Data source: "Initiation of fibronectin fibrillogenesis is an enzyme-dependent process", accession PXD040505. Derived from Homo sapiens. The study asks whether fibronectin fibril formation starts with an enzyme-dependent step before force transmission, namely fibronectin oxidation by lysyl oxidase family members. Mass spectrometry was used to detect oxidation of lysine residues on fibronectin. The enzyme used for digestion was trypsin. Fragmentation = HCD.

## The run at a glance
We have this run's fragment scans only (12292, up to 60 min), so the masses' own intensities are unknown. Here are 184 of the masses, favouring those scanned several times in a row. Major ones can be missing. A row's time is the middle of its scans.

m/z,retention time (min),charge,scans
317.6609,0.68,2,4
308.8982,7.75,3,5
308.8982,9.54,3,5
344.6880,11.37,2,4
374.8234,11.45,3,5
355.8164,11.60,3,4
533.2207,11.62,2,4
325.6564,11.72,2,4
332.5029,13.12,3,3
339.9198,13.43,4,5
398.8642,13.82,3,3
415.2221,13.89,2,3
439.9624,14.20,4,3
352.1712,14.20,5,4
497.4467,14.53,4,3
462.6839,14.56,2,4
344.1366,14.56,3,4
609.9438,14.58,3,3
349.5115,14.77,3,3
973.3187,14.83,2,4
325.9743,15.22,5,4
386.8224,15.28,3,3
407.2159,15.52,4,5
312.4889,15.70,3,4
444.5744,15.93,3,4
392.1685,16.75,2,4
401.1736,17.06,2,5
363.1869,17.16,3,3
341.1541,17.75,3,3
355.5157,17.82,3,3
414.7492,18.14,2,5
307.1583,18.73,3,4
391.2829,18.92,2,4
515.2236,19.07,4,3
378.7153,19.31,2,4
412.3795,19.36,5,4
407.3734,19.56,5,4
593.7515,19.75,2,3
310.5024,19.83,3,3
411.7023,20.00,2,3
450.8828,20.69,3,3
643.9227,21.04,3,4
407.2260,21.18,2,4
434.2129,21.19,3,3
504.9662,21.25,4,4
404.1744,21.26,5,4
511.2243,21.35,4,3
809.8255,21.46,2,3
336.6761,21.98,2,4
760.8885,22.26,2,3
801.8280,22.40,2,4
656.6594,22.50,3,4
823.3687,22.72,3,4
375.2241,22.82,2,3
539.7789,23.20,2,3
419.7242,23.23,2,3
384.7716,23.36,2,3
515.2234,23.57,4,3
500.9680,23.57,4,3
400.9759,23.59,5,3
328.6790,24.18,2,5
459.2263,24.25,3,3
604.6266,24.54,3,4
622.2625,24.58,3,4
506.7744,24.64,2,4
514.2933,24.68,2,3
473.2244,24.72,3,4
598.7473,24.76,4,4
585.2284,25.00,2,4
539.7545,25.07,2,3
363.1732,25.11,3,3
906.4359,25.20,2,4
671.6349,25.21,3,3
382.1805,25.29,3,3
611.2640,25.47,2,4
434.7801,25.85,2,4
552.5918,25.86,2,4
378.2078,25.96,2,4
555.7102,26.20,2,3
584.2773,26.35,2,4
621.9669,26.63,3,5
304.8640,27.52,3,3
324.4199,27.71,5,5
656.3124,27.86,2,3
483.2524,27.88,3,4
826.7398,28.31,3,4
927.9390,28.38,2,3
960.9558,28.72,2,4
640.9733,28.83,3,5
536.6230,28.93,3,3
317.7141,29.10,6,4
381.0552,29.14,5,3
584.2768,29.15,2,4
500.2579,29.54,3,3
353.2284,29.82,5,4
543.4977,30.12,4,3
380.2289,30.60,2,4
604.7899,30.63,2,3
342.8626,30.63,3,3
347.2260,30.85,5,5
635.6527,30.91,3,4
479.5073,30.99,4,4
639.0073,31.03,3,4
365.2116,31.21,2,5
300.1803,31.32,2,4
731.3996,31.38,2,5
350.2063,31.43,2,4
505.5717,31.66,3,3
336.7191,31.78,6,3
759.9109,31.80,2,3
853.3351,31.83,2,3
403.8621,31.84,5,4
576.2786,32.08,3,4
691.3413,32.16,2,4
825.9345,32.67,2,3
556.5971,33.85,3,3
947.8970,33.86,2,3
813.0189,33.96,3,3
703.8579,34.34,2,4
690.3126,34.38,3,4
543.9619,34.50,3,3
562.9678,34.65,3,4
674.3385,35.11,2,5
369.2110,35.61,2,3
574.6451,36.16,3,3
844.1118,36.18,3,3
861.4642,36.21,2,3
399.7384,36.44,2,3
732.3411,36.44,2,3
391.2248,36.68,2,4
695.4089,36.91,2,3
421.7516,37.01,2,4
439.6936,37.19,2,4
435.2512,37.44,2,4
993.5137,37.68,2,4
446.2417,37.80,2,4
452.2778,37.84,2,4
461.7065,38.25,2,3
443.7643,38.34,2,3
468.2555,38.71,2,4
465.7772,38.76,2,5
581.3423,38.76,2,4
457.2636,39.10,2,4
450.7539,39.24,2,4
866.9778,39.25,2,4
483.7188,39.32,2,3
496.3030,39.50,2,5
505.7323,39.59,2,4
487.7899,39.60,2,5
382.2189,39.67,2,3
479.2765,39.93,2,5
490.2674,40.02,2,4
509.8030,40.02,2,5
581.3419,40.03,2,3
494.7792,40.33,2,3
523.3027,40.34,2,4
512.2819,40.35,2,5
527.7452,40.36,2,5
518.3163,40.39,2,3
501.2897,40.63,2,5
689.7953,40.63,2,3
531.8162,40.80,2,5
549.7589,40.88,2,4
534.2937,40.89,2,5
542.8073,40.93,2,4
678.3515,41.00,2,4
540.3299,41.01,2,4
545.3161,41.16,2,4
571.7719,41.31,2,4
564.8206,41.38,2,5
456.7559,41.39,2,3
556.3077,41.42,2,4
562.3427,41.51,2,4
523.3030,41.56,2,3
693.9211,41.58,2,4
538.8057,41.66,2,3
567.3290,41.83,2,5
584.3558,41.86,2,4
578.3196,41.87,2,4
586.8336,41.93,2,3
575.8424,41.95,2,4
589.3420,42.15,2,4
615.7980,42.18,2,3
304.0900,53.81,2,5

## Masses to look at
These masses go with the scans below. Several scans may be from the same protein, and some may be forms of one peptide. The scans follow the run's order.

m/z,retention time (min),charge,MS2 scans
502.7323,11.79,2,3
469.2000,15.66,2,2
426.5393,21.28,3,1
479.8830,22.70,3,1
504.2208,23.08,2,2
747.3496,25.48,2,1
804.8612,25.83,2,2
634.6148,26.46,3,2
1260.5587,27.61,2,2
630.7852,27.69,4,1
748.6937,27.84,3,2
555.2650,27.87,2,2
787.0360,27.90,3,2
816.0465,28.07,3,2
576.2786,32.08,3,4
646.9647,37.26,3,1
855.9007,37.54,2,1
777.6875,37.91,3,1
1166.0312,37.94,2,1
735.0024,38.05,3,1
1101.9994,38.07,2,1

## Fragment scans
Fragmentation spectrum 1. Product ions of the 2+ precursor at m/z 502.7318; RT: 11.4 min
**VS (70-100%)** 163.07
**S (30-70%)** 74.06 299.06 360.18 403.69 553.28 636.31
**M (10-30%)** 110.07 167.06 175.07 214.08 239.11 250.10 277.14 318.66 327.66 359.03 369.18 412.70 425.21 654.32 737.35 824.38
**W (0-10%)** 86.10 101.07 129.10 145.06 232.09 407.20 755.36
Interpretation: HTSVQTTSSG (confidence 90%)
From: Fibronectin (FN1, P02751)
Fragment matches:
m/z 74.06: T immonium
m/z 101.07: Q immonium
m/z 110.07: H immonium
m/z 145.06: y2-18
m/z 163.07: y2
m/z 175.07: internal SS
m/z 232.09: y3-18
m/z 239.11: b2
m/z 250.10: y3
m/z 277.14: b5^2+
m/z 318.66: b6-18^2+
m/z 327.66: b6^2+
m/z 407.20: b4-18
m/z 412.70: b8-18^2+
m/z 425.21: b4
m/z 553.28: b5
m/z 636.31: b6-18
m/z 654.32: b6
m/z 755.36: b7
m/z 824.38: b8-18

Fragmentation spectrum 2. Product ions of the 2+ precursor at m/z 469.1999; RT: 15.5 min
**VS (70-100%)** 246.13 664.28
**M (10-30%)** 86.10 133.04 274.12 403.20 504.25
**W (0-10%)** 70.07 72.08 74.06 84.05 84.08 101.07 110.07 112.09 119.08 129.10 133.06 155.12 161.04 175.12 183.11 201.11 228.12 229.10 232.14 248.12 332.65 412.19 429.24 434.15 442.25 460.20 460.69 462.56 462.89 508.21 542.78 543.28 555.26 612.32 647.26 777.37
Interpretation: C(cam)IC(cam)TGNGR (confidence 99%)
From: Fibronectin (FN1, P02751)
Fragment matches:
m/z 74.06: T immonium
m/z 86.10: L/I immonium
m/z 112.09: R-17 immonium
m/z 133.04: a1
m/z 175.12: y1
m/z 232.14: y2
m/z 246.13: a2
m/z 274.12: b2
m/z 332.65: y6^2+
m/z 403.20: y4
m/z 434.15: b3
m/z 460.20: precursor-18^2+
m/z 460.69: precursor-17^2+
m/z 504.25: y5
m/z 647.26: y6-17
m/z 664.28: y6
m/z 777.37: y7

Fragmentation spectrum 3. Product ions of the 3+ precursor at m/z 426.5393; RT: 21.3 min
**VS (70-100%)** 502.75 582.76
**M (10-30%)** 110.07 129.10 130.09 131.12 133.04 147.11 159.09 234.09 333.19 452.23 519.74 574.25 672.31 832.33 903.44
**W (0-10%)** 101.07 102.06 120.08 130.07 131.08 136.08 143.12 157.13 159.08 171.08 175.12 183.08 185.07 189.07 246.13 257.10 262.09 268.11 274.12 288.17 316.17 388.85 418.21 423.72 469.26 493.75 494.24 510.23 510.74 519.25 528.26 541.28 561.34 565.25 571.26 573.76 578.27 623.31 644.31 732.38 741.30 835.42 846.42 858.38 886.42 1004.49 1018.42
Interpretation: IC(cam)TGNGRGEWK (confidence 99%)
From: Fibronectin (FN1, P02751)
Fragment matches:
m/z 102.06: E immonium
m/z 129.10: y1-18
m/z 130.09: y1-17
m/z 131.08: internal TG-28
m/z 133.04: C(cam) immonium
m/z 147.11: y1
m/z 159.08: internal TG
m/z 159.09: W immonium
m/z 234.09: internal C(cam)T-28
m/z 246.13: a2
m/z 262.09: internal C(cam)T
m/z 274.12: b2
m/z 316.17: y2-17
m/z 333.19: y2
m/z 388.85: y10^3+
m/z 423.72: y7^2+
m/z 452.23: y8^2+
m/z 493.75: y9-18^2+
m/z 494.24: y9-17^2+
m/z 502.75: y9^2+
m/z 519.25: y4
m/z 573.76: y10-18^2+
m/z 574.25: y10-17^2+
m/z 582.76: y10^2+
m/z 732.38: y6
m/z 846.42: y7
m/z 886.42: y8-17
m/z 903.44: y8
m/z 1004.49: y9

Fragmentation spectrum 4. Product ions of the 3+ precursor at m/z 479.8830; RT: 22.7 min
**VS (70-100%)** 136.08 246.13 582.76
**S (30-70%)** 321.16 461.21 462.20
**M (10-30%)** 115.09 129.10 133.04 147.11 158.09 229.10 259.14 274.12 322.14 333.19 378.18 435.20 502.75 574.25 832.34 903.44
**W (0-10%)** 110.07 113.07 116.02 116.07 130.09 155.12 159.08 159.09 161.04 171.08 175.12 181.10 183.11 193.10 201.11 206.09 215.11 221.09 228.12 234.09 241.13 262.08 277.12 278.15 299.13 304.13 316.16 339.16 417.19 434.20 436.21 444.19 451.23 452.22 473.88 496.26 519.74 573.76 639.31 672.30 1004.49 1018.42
Compared with scan 3, this peptide measures about 160.03 Da heavier. Recurring here: scan 3's y1, y2, y8, y8^2+, y9, y9^2+ and y10^2+.
Interpretation: C(cam)IC(cam)TGNGRGEWK (confidence 99%)
From: Fibronectin (FN1, P02751)
Fragment matches:
m/z 129.10: y1-18
m/z 130.09: y1-17
m/z 133.04: a1
m/z 147.11: y1
m/z 159.09: W immonium
m/z 246.13: a2
m/z 274.12: b2
m/z 316.16: y2-17
m/z 333.19: y2
m/z 452.22: y8^2+
m/z 473.88: precursor-18^3+
m/z 502.75: y9^2+
m/z 573.76: y10-18^2+
m/z 574.25: y10-17^2+
m/z 582.76: y10^2+
m/z 639.31: y11^2+
m/z 903.44: y8
m/z 1004.49: y9

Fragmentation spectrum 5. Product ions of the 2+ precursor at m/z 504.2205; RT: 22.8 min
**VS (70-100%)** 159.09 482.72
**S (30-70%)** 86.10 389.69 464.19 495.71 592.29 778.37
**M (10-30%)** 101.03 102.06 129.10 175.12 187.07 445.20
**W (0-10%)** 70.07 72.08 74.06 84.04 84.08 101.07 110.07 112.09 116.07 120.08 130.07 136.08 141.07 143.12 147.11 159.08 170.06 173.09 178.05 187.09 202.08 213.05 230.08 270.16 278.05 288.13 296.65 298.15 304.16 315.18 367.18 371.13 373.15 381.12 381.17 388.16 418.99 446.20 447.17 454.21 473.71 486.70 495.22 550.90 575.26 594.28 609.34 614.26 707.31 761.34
Interpretation: (carb)-GEWKC(cam)ER (confidence 85%); else another sequence or form (confidence 15%)
From: Fibronectin (FN1, P02751)
Fragment matches:
m/z 84.04: E-18 immonium
m/z 84.08: K-17 immonium
m/z 101.03: b1
m/z 102.06: E immonium
m/z 112.09: R-17 immonium
m/z 159.09: W immonium
m/z 175.12: y1
m/z 202.08: a2
m/z 230.08: b2
m/z 288.13: y4-17^2+
m/z 296.65: y4^2+
m/z 304.16: y2
m/z 315.18: internal WK
m/z 381.17: y5-17^2+
m/z 388.16: a3
m/z 389.69: y5^2+
m/z 445.20: y6-18^2+
m/z 447.17: y3-17
m/z 454.21: y6^2+
m/z 464.19: y3
m/z 495.22: precursor-18^2+
m/z 495.71: precursor-17^2+
m/z 575.26: y4-17
m/z 592.29: y4
m/z 761.34: y5-17
m/z 778.37: y5

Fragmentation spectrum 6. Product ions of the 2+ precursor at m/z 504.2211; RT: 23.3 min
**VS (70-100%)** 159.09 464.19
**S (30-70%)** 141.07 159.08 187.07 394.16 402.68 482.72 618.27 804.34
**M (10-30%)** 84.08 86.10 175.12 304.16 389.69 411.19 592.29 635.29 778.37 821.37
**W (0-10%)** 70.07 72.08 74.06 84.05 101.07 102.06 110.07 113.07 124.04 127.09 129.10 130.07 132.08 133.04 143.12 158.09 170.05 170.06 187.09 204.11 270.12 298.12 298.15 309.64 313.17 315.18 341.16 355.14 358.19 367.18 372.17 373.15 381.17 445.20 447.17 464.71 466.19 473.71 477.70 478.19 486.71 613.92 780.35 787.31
Same precursor as scan 5. A modification may sit on another residue here, which would move the fragments between the two sites. Recurring here: that scan's y1, y2 and y3.
Interpretation: GEWK(carb)C(cam)ER (confidence 90%)
From: Fibronectin (FN1, P02751)
Fragment matches:
m/z 84.05: E-18 immonium
m/z 102.06: E immonium
m/z 133.04: C(cam) immonium
m/z 158.09: y1-17
m/z 159.08: a2
m/z 159.09: W immonium
m/z 175.12: y1
m/z 187.07: b2
m/z 304.16: y2
m/z 309.64: y4-17^2+
m/z 355.14: b3-18
m/z 358.19: internal WK(carb)
m/z 373.15: b3
m/z 402.68: y5-17^2+
m/z 411.19: y5^2+
m/z 447.17: y3-17
m/z 464.19: y3
m/z 618.27: y4-17
m/z 635.29: y4
m/z 804.34: y5-17
m/z 821.37: y5

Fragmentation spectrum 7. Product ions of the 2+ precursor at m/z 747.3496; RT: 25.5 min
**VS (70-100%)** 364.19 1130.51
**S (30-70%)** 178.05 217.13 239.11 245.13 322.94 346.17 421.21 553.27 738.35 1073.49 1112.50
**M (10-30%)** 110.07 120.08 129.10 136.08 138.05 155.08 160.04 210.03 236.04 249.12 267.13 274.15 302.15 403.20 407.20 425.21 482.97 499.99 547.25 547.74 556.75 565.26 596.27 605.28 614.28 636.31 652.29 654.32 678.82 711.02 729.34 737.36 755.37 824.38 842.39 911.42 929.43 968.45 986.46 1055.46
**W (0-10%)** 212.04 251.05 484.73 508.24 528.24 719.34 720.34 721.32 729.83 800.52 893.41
Against scan 1, the neutral mass is about 489.24 Da heavier. The peaks in common include scan 1's b2, b4, b5, b6 and b7. Shifted by that mass: scan 1's y2 to 652.29 (y7 here).
Interpretation: HTSVQTTSSGSGPFT (confidence 99%)
From: Fibronectin (FN1, P02751)
Fragment matches:
m/z 110.07: H immonium
m/z 120.08: F immonium
m/z 155.08: internal GP
m/z 217.13: internal PF-28
m/z 239.11: b2
m/z 245.13: internal PF
m/z 249.12: y2-18
m/z 267.13: y2
m/z 302.15: internal GPF
m/z 346.17: y3-18
m/z 364.19: y3
m/z 403.20: y4-18
m/z 407.20: b4-18
m/z 421.21: y4
m/z 425.21: b4
m/z 484.73: b10-18^2+
m/z 508.24: y5
m/z 528.24: b11-18^2+
m/z 547.25: y6-18
m/z 553.27: b5
m/z 556.75: b12-18^2+
m/z 565.26: y6
m/z 605.28: b13-18^2+
m/z 614.28: b13^2+
m/z 636.31: b6-18
m/z 652.29: y7
m/z 654.32: b6
m/z 678.82: b14-18^2+
m/z 721.32: y8-18
m/z 737.36: b7-18
m/z 738.35: precursor-18^2+
m/z 755.37: b7
m/z 824.38: b8-18
m/z 842.39: b8
m/z 911.42: b9-18
m/z 929.43: b9
m/z 968.45: b10-18
m/z 986.46: b10
m/z 1055.46: b11-18
m/z 1073.49: b11
m/z 1112.50: b12-18
m/z 1130.51: b12

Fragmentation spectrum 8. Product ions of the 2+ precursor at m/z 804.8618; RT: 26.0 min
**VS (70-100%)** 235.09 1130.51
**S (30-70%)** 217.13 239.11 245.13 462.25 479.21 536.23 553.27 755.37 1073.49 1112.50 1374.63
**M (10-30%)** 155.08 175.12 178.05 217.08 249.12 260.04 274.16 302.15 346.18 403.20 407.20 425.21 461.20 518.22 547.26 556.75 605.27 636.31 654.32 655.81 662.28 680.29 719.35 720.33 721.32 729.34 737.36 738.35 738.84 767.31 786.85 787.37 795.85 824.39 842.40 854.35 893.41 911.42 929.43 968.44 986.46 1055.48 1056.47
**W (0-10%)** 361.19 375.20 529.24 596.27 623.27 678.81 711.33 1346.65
Relative to scan 7, this peptide measures about 115.02 Da heavier. Shared peaks include that scan's b5, b6, b7, b8, b9, b10, b11 and b12. Shifted by that mass: that scan's y3 to 479.21 (y4 here), y4 to 536.23 (y5 here), y5 to 623.27 (y6 here), y6 to 680.29 (y7 here), y7 to 767.31 (y8 here).
Interpretation: HTSVQTTSSGSGPFTD (confidence 99%)
From: Fibronectin (FN1, P02751)
Fragment matches:
m/z 155.08: internal GP
m/z 217.08: y2-18
m/z 217.13: internal PF-28
m/z 235.09: y2
m/z 239.11: b2
m/z 245.13: internal PF
m/z 249.12: internal FT
m/z 302.15: internal GPF
m/z 346.18: internal PFT
m/z 403.20: internal GPFT
m/z 407.20: b4-18
m/z 425.21: b4
m/z 461.20: y4-18
m/z 479.21: y4
m/z 518.22: y5-18
m/z 536.23: y5
m/z 553.27: b5
m/z 556.75: b12-18^2+
m/z 605.27: b13-18^2+
m/z 623.27: y6
m/z 636.31: b6-18
m/z 654.32: b6
m/z 662.28: y7-18
m/z 678.81: b14-18^2+
m/z 680.29: y7
m/z 729.34: b15-18^2+
m/z 737.36: b7-18
m/z 738.35: b15^2+
m/z 755.37: b7
m/z 767.31: y8
m/z 795.85: precursor-18^2+
m/z 824.39: b8-18
m/z 842.40: b8
m/z 854.35: y9
m/z 911.42: b9-18
m/z 929.43: b9
m/z 968.44: b10-18
m/z 986.46: b10
m/z 1055.48: b11-18
m/z 1056.47: b11-17
m/z 1073.49: b11
m/z 1112.50: b12-18
m/z 1130.51: b12
m/z 1374.63: b14

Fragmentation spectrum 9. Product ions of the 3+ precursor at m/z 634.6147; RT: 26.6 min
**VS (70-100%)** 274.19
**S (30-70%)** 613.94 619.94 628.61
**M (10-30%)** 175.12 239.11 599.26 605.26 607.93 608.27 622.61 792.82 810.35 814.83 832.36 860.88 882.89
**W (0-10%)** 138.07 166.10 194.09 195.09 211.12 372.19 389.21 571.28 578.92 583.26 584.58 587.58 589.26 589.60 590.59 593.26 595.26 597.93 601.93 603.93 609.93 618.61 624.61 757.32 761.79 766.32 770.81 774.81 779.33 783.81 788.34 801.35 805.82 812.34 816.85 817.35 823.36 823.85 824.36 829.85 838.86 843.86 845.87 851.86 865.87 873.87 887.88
Interpretation: unassigned

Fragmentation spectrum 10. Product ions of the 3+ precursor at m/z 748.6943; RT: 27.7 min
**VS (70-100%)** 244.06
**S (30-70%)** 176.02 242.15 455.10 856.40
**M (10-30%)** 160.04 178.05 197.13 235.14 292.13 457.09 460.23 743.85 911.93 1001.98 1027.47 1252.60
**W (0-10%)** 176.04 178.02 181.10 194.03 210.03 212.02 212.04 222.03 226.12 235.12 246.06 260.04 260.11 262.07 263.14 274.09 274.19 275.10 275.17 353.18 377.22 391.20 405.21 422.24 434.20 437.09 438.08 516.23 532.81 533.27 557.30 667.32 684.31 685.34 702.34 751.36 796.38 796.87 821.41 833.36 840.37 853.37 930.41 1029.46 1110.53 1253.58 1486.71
Interpretation: AAVYQPQPHPQPPPYGHC(cam)VT (confidence 90%)
From: Fibronectin (FN1, P02751)
Fragment matches:
m/z 242.15: b3
m/z 377.22: a4
m/z 391.20: internal VYQ
m/z 405.21: b4
m/z 460.23: internal PQPH
m/z 516.23: y4
m/z 533.27: b5
m/z 685.34: internal PQPHPQ
m/z 743.85: y13^2+
m/z 833.36: y7
m/z 856.40: y15^2+
m/z 911.93: y16-17^2+
m/z 930.41: y8
m/z 1001.98: y17^2+
m/z 1027.47: y9
m/z 1252.60: y11
m/z 1486.71: y13

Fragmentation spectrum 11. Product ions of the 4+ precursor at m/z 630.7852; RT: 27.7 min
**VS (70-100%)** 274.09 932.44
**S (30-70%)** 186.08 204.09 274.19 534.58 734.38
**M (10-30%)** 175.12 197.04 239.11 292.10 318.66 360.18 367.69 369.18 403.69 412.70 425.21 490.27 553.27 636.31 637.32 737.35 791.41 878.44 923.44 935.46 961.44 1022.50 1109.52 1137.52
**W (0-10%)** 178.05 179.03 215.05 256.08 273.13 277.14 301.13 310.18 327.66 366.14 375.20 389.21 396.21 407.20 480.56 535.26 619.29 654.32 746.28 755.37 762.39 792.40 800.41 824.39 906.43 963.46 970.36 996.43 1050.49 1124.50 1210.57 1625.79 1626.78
Interpretation: HTSVQTTSSGSGPFTDVR + O-linked sugar of composition HexNAc1Hex1NeuAc1 (+656.228 Da) (site open) (confidence 90%)
From: Fibronectin (FN1, P02751)
Fragment matches:
m/z 175.12: y1
m/z 186.08: HexNAc-H2O
m/z 204.09: HexNAc
m/z 239.11: b2
m/z 274.09: NeuAc-H2O
m/z 274.19: y2
m/z 277.14: b5^2+
m/z 292.10: NeuAc
m/z 318.66: b6-18^2+
m/z 327.66: b6^2+
m/z 366.14: HexHexNAc
m/z 367.69: y6^2+
m/z 369.18: b7-18^2+
m/z 389.21: y3
m/z 396.21: y7^2+
m/z 407.20: b4-18
m/z 412.70: b8-18^2+
m/z 425.21: b4
m/z 490.27: y4
m/z 535.26: b5-18
m/z 553.27: b5
m/z 636.31: b6-18
m/z 637.32: y5
m/z 654.32: b6
m/z 734.38: y6
m/z 737.35: b7-18
m/z 755.37: b7
m/z 791.41: y7
m/z 824.39: b8-18
m/z 878.44: y8
m/z 932.44: Y0^2+
m/z 935.46: y9
m/z 1022.50: y10
m/z 1109.52: y11
m/z 1210.57: y12
m/z 1625.79: y16
m/z 1626.78: y16 13C

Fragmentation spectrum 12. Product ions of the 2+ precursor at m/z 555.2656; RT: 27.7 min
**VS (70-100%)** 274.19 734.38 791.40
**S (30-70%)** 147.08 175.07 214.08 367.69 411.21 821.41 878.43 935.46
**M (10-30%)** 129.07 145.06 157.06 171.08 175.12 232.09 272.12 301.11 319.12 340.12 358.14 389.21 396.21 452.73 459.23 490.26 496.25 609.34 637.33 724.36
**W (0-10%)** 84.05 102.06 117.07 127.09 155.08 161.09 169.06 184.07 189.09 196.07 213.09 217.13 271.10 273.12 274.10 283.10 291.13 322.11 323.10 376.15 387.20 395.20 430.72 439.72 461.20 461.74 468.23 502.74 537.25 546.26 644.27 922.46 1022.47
Interpretation: SSGSGPFTDVR (confidence 99%)
From: Fibronectin (FN1, P02751)
Fragment matches:
m/z 117.07: internal SG-28
m/z 127.09: internal GP-28
m/z 145.06: internal SG
m/z 147.08: a2
m/z 155.08: internal GP
m/z 157.06: b2-18
m/z 175.07: b2
m/z 175.12: y1
m/z 214.08: b3-18
m/z 232.09: b3
m/z 274.19: y2
m/z 291.13: a4
m/z 301.11: b4-18
m/z 319.12: b4
m/z 358.14: b5-18
m/z 367.69: y6^2+
m/z 376.15: b5
m/z 387.20: y7-18^2+
m/z 389.21: y3
m/z 396.21: y7^2+
m/z 430.72: y8-18^2+
m/z 439.72: y8^2+
m/z 459.23: y9-18^2+
m/z 461.20: internal PFTD
m/z 468.23: y9^2+
m/z 490.26: y4
m/z 502.74: y10-18^2+
m/z 546.26: precursor-18^2+
m/z 637.33: y5
m/z 734.38: y6
m/z 791.40: y7
m/z 878.43: y8
m/z 935.46: y9

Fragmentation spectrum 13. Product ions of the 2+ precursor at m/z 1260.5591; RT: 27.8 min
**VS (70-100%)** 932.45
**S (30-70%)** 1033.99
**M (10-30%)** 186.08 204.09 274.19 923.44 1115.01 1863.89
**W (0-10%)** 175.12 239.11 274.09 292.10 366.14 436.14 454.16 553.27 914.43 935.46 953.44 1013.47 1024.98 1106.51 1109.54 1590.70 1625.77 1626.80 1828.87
Interpretation: no confident match

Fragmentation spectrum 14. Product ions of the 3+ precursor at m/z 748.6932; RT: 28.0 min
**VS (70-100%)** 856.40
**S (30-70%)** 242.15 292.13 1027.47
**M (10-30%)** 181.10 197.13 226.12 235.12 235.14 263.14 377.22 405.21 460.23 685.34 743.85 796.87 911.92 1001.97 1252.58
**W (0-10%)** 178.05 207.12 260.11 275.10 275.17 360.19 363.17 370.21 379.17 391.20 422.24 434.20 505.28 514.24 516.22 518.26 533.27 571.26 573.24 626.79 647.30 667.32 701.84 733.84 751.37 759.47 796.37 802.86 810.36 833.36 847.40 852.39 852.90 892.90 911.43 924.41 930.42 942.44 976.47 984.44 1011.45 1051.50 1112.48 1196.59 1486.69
The same precursor as scan 10 and at about the same time. The peaks in common include scan 10's y7, y8, y9, y11, y13, y13^2+, y15^2+ and y17^2+.
Interpretation: AAVYQPQPHPQPPPYGHC(cam)VT (confidence 99%)
From: Fibronectin (FN1, P02751)
Fragment matches:
m/z 207.12: internal PH-28
m/z 226.12: internal QP
m/z 235.12: internal PH
m/z 235.14: internal VY-28
m/z 242.15: b3
m/z 260.11: internal C(cam)V
m/z 263.14: internal VY
m/z 292.13: internal YQ
m/z 377.22: a4
m/z 379.17: y3
m/z 391.20: internal VYQ
m/z 405.21: b4
m/z 460.23: internal PQPH
m/z 505.28: a5
m/z 514.24: y9^2+
m/z 516.22: y4
m/z 533.27: b5
m/z 573.24: y5
m/z 626.79: y11^2+
m/z 685.34: internal PQPHPQ
m/z 743.85: y13^2+
m/z 833.36: y7
m/z 847.40: y15-18^2+
m/z 856.40: y15^2+
m/z 911.43: y16-18^2+
m/z 911.92: y16-17^2+
m/z 930.42: y8
m/z 1001.97: y17^2+
m/z 1027.47: y9
m/z 1051.50: y18^2+
m/z 1252.58: y11
m/z 1486.69: y13

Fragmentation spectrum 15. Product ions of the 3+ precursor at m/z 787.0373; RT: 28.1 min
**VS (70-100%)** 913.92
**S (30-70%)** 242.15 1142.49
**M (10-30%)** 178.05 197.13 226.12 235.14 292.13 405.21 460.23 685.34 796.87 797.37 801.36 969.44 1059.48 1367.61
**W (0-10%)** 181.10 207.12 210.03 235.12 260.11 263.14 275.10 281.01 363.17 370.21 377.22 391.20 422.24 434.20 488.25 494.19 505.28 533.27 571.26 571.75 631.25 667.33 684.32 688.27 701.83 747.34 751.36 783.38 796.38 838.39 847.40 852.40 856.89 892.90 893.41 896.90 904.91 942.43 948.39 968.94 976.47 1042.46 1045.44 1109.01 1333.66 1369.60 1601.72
Against scan 10, this peptide measures about 115.03 Da heavier. The peaks in common include scan 10's b3, b4 and b5. Shifted by that mass: that scan's y4 to 631.25 (y5 here), y7 to 948.39 (y8 here), y8 to 1045.44 (y9 here), y9 to 1142.49 (y10 here), y11 to 1367.61 (y12 here).
Interpretation: AAVYQPQPHPQPPPYGHC(cam)VTD (confidence 99%)
From: Fibronectin (FN1, P02751)
Fragment matches:
m/z 207.12: internal PH-28
m/z 226.12: internal QP
m/z 235.12: internal PH
m/z 235.14: internal VY-28
m/z 242.15: b3
m/z 260.11: internal C(cam)V
m/z 263.14: internal VY
m/z 292.13: internal YQ
m/z 377.22: a4
m/z 391.20: internal VYQ
m/z 405.21: b4
m/z 460.23: internal PQPH
m/z 488.25: internal VYQP
m/z 494.19: y4
m/z 505.28: a5
m/z 533.27: b5
m/z 571.75: y10^2+
m/z 631.25: y5
m/z 685.34: internal PQPHPQ
m/z 688.27: y6
m/z 801.36: y14^2+
m/z 904.91: y16-18^2+
m/z 913.92: y16^2+
m/z 948.39: y8
m/z 968.94: y17-18^2+
m/z 969.44: y17-17^2+
m/z 1045.44: y9
m/z 1059.48: y18^2+
m/z 1109.01: y19^2+
m/z 1142.49: y10
m/z 1367.61: y12
m/z 1601.72: y14

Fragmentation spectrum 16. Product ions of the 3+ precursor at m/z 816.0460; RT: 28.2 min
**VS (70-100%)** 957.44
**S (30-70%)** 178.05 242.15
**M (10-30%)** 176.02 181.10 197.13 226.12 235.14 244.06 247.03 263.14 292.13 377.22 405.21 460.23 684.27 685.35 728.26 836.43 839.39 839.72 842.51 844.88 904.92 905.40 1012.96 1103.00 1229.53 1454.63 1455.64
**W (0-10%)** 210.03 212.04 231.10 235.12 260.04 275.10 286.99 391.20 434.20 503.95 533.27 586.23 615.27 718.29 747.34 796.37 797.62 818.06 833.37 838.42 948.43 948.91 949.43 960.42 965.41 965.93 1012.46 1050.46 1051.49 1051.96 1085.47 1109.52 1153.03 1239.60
Against scan 15, the neutral mass is about 87.03 Da heavier. Shared peaks include that scan's b3, b4 and b5. Moved by the same mass, divided by the ion's charge: that scan's y5 to 718.29 (y6 here), y10 to 1229.53 (y11 here), y10^2+ to 615.27 (y11^2+ here), y12 to 1454.63 (y13 here), y14^2+ to 844.88 (y15^2+ here).
Interpretation: AAVYQPQPHPQPPPYGHC(cam)VTDS (confidence 90%)
From: Fibronectin (FN1, P02751)
Fragment matches:
m/z 226.12: internal QP
m/z 235.12: internal PH
m/z 235.14: internal VY-28
m/z 242.15: b3
m/z 263.14: internal VY
m/z 292.13: internal YQ
m/z 377.22: a4
m/z 391.20: internal VYQ
m/z 405.21: b4
m/z 460.23: internal PQPH
m/z 533.27: b5
m/z 615.27: y11^2+
m/z 718.29: y6
m/z 836.43: b15^2+
m/z 838.42: b8-17
m/z 844.88: y15^2+
m/z 948.43: y17-18^2+
m/z 948.91: y17-17^2+
m/z 957.44: y17^2+
m/z 1012.46: y18-18^2+
m/z 1012.96: y18-17^2+
m/z 1103.00: y19^2+
m/z 1229.53: y11
m/z 1454.63: y13
m/z 1455.64: y13 13C

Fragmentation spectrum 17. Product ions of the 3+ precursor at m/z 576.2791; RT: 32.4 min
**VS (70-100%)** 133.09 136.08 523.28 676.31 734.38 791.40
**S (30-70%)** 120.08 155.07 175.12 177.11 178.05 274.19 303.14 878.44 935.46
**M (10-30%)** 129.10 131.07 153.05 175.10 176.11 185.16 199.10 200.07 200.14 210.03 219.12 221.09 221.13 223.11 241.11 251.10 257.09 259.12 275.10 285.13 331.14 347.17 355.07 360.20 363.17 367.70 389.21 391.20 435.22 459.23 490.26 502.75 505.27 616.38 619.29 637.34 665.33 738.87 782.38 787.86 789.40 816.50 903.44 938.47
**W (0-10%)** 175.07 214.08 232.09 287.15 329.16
Compared with scan 12, this peptide measures about 617.30 Da heavier. The peaks in common include that scan's y3, y4, y5, y6, y6^2+, y7, y8 and y9.
Interpretation: TSVQTTSSGSGPFTDVR (confidence 99%)
From: Fibronectin (FN1, P02751)
Fragment matches:
m/z 120.08: F immonium
m/z 175.12: y1
m/z 214.08: internal SSG-18
m/z 232.09: internal SSG
m/z 274.19: y2
m/z 367.70: y6^2+
m/z 389.21: y3
m/z 459.23: y9-18^2+
m/z 490.26: y4
m/z 502.75: y10-18^2+
m/z 637.34: y5
m/z 734.38: y6
m/z 791.40: y7
m/z 878.44: y8
m/z 935.46: y9

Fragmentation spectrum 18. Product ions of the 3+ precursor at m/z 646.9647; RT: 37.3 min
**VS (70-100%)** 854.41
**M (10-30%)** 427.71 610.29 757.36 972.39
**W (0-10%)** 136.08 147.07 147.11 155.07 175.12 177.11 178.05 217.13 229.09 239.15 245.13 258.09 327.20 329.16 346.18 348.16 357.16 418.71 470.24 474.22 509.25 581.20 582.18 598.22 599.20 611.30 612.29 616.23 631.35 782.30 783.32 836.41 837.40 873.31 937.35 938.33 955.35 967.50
Interpretation: GGNSNGEPC(cam)VLPFTYNGR (confidence 99%)
From: Fibronectin (FN1, P02751)
Fragment matches:
m/z 136.08: Y immonium
m/z 175.12: y1
m/z 217.13: internal PF-28
m/z 229.09: b3
m/z 245.13: internal PF
m/z 258.09: internal PC(cam)
m/z 329.16: y3-17
m/z 346.18: y3
m/z 357.16: internal PC(cam)V
m/z 418.71: y7-18^2+
m/z 427.71: y7^2+
m/z 470.24: internal PC(cam)VL
m/z 509.25: y4
m/z 598.22: b7-18
m/z 599.20: b7-17
m/z 610.29: y5
m/z 616.23: b7
m/z 757.36: y6
m/z 836.41: y7-18
m/z 837.40: y7-17
m/z 854.41: y7
m/z 873.31: b9
m/z 955.35: b10-17
m/z 967.50: y8
m/z 972.39: b10

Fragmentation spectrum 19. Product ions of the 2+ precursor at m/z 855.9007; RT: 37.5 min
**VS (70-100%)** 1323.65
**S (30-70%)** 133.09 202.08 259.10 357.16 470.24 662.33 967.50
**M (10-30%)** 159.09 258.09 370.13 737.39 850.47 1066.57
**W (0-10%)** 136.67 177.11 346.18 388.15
Relative to scan 18, this peptide measures about 228.09 Da lighter. The peaks in common include scan 18's y3 and y8. Moved by the same mass: scan 18's b7 to 388.15 (b4 here).
Interpretation: SNGEPC(cam)VLPFTYNGR (confidence 90%)
From: Fibronectin (FN1, P02751)
Fragment matches:
m/z 202.08: b2
m/z 258.09: internal PC(cam)
m/z 259.10: b3
m/z 346.18: y3
m/z 357.16: internal PC(cam)V
m/z 370.13: b4-18
m/z 388.15: b4
m/z 470.24: internal PC(cam)VL
m/z 662.33: y11^2+
m/z 967.50: y8
m/z 1066.57: y9
m/z 1323.65: y11

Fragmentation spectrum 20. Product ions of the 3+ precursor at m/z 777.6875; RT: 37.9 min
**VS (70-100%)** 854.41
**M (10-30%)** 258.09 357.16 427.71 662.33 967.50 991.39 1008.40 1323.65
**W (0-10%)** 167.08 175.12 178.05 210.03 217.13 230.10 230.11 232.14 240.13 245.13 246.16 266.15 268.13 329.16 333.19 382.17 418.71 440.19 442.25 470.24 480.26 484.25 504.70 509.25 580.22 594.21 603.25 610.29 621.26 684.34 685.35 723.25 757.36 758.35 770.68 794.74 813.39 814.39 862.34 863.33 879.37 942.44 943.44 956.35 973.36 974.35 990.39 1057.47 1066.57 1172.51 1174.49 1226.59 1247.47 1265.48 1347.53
Relative to scan 18, this peptide measures about 392.17 Da heavier. Shared peaks include scan 18's y1, y4, y5, y6, y7, y7^2+ and y8. Moved by the same mass: scan 18's b3 to 621.26 (b6 here), b7 to 1008.40 (b10 here), b9 to 1265.48 (b12 here).
Interpretation: QTYGGNSNGEPC(cam)VLPFTYNGR (confidence 99%)
From: Fibronectin (FN1, P02751)
Fragment matches:
m/z 175.12: y1
m/z 217.13: internal PF-28
m/z 230.10: internal PC(cam)-28
m/z 230.11: b2
m/z 232.14: y2
m/z 245.13: internal PF
m/z 258.09: internal PC(cam)
m/z 357.16: internal PC(cam)V
m/z 418.71: y7-18^2+
m/z 427.71: y7^2+
m/z 470.24: internal PC(cam)VL
m/z 484.25: y8^2+
m/z 509.25: y4
m/z 603.25: b6-18
m/z 610.29: y5
m/z 621.26: b6
m/z 662.33: y11^2+
m/z 757.36: y6
m/z 854.41: y7
m/z 862.34: b9-17
m/z 879.37: b9
m/z 967.50: y8
m/z 990.39: b10-18
m/z 1008.40: b10
m/z 1066.57: y9
m/z 1226.59: y10
m/z 1247.47: b12-18
m/z 1265.48: b12
m/z 1323.65: y11
m/z 1347.53: b13-17

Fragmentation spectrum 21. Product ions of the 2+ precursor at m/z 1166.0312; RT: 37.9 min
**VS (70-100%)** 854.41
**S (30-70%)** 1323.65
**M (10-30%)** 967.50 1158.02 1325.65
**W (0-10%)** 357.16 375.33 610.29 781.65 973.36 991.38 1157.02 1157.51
The same neutral mass as scan 20, in a different charge state and at about the same time. Shared peaks include scan 20's y5, y7, y8 and y11.
Interpretation: QTYGGNSNGEPC(cam)VLPFTYNGR (confidence 60%); else another sequence or form (confidence 40%)
From: Fibronectin (FN1, P02751), if the peptide is right
Fragment matches:
m/z 357.16: internal PC(cam)V
m/z 610.29: y5
m/z 854.41: y7
m/z 967.50: y8
m/z 991.38: b10-17
m/z 1157.02: precursor-18^2+
m/z 1157.51: precursor-17^2+
m/z 1323.65: y11

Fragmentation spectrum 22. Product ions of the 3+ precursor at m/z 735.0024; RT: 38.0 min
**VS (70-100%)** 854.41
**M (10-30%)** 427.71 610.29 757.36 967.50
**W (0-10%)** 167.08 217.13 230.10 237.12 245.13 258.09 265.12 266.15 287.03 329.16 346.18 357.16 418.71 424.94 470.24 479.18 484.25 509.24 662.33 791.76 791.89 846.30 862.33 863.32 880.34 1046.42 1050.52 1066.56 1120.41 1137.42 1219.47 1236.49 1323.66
Relative to scan 20, this peptide measures about 128.06 Da lighter. Shared peaks include scan 20's y5, y6, y7, y7^2+, y8, y8^2+, y11 and y11^2+. Moved by the same mass: scan 20's b10 to 880.34 (b9 here), b12 to 1137.42 (b11 here).
Interpretation: TYGGNSNGEPC(cam)VLPFTYNGR (confidence 90%)
From: Fibronectin (FN1, P02751)
Fragment matches:
m/z 217.13: internal PF-28
m/z 230.10: internal PC(cam)-28
m/z 237.12: a2
m/z 245.13: internal PF
m/z 258.09: internal PC(cam)
m/z 265.12: b2
m/z 346.18: internal PFT
m/z 357.16: internal PC(cam)V
m/z 418.71: y7-18^2+
m/z 427.71: y7^2+
m/z 470.24: internal PC(cam)VL
m/z 484.25: y8^2+
m/z 509.24: y4
m/z 610.29: y5
m/z 662.33: y11^2+
m/z 757.36: y6
m/z 854.41: y7
m/z 862.33: b9-18
m/z 863.32: b9-17
m/z 880.34: b9
m/z 967.50: y8
m/z 1137.42: b11
m/z 1219.47: b12-17
m/z 1236.49: b12
m/z 1323.66: y11

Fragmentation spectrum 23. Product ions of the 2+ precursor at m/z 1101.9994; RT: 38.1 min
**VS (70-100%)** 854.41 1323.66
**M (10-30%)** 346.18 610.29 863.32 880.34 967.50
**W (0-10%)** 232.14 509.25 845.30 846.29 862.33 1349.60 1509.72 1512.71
Same neutral mass as scan 22, at another charge and at about the same time. Recurring here: that scan's b9, y4, y5, y7, y8 and y11.
Interpretation: TYGGNSNGEPC(cam)VLPFTYNGR (confidence 90%)
From: Fibronectin (FN1, P02751)
Fragment matches:
m/z 232.14: y2
m/z 346.18: y3
m/z 509.25: y4
m/z 610.29: y5
m/z 854.41: y7
m/z 862.33: b9-18
m/z 863.32: b9-17
m/z 880.34: b9
m/z 967.50: y8
m/z 1323.66: y11
m/z 1509.72: y13

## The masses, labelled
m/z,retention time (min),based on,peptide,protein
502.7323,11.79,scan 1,HTSVQTTSSG,FN1
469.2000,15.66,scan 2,C(cam)IC(cam)TGNGR,FN1
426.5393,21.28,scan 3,IC(cam)TGNGRGEWK,FN1
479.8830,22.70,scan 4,C(cam)IC(cam)TGNGRGEWK,FN1
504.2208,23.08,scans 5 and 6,GEWK(carb)C(cam)ER,FN1
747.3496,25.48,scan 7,HTSVQTTSSGSGPFT,FN1
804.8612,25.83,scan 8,HTSVQTTSSGSGPFTD,FN1
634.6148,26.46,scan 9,unknown,-
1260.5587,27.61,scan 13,unknown,-
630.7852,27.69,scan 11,"HTSVQTTSSGSGPFTDVR, carrying O-linked sugar of composition HexNAc1Hex1NeuAc1 (+656.228 Da) at an undetermined site",FN1
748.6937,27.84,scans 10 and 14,AAVYQPQPHPQPPPYGHC(cam)VT,FN1
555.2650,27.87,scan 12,SSGSGPFTDVR,FN1
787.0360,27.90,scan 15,AAVYQPQPHPQPPPYGHC(cam)VTD,FN1
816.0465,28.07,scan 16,AAVYQPQPHPQPPPYGHC(cam)VTDS,FN1
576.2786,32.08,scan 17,TSVQTTSSGSGPFTDVR,FN1
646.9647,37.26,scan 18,GGNSNGEPC(cam)VLPFTYNGR,FN1
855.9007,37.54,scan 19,SNGEPC(cam)VLPFTYNGR,FN1
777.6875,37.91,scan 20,QTYGGNSNGEPC(cam)VLPFTYNGR,FN1
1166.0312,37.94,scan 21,QTYGGNSNGEPC(cam)VLPFTYNGR (uncertain),"FN1, if the peptide is right"
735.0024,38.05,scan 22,TYGGNSNGEPC(cam)VLPFTYNGR,FN1
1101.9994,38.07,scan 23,TYGGNSNGEPC(cam)VLPFTYNGR,FN1

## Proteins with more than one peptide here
- Scans 1, 2, 3, 4, 5, 6, 7, 8, 10, 11, 12, 14, 15, 16, 17, 18, 19, 20, 22 and 23: 17 peptides of Fibronectin (FN1, P02751). These scans cover residues 258-312 and 349-369 of its 2477 residues. Scan 21 may belong here too.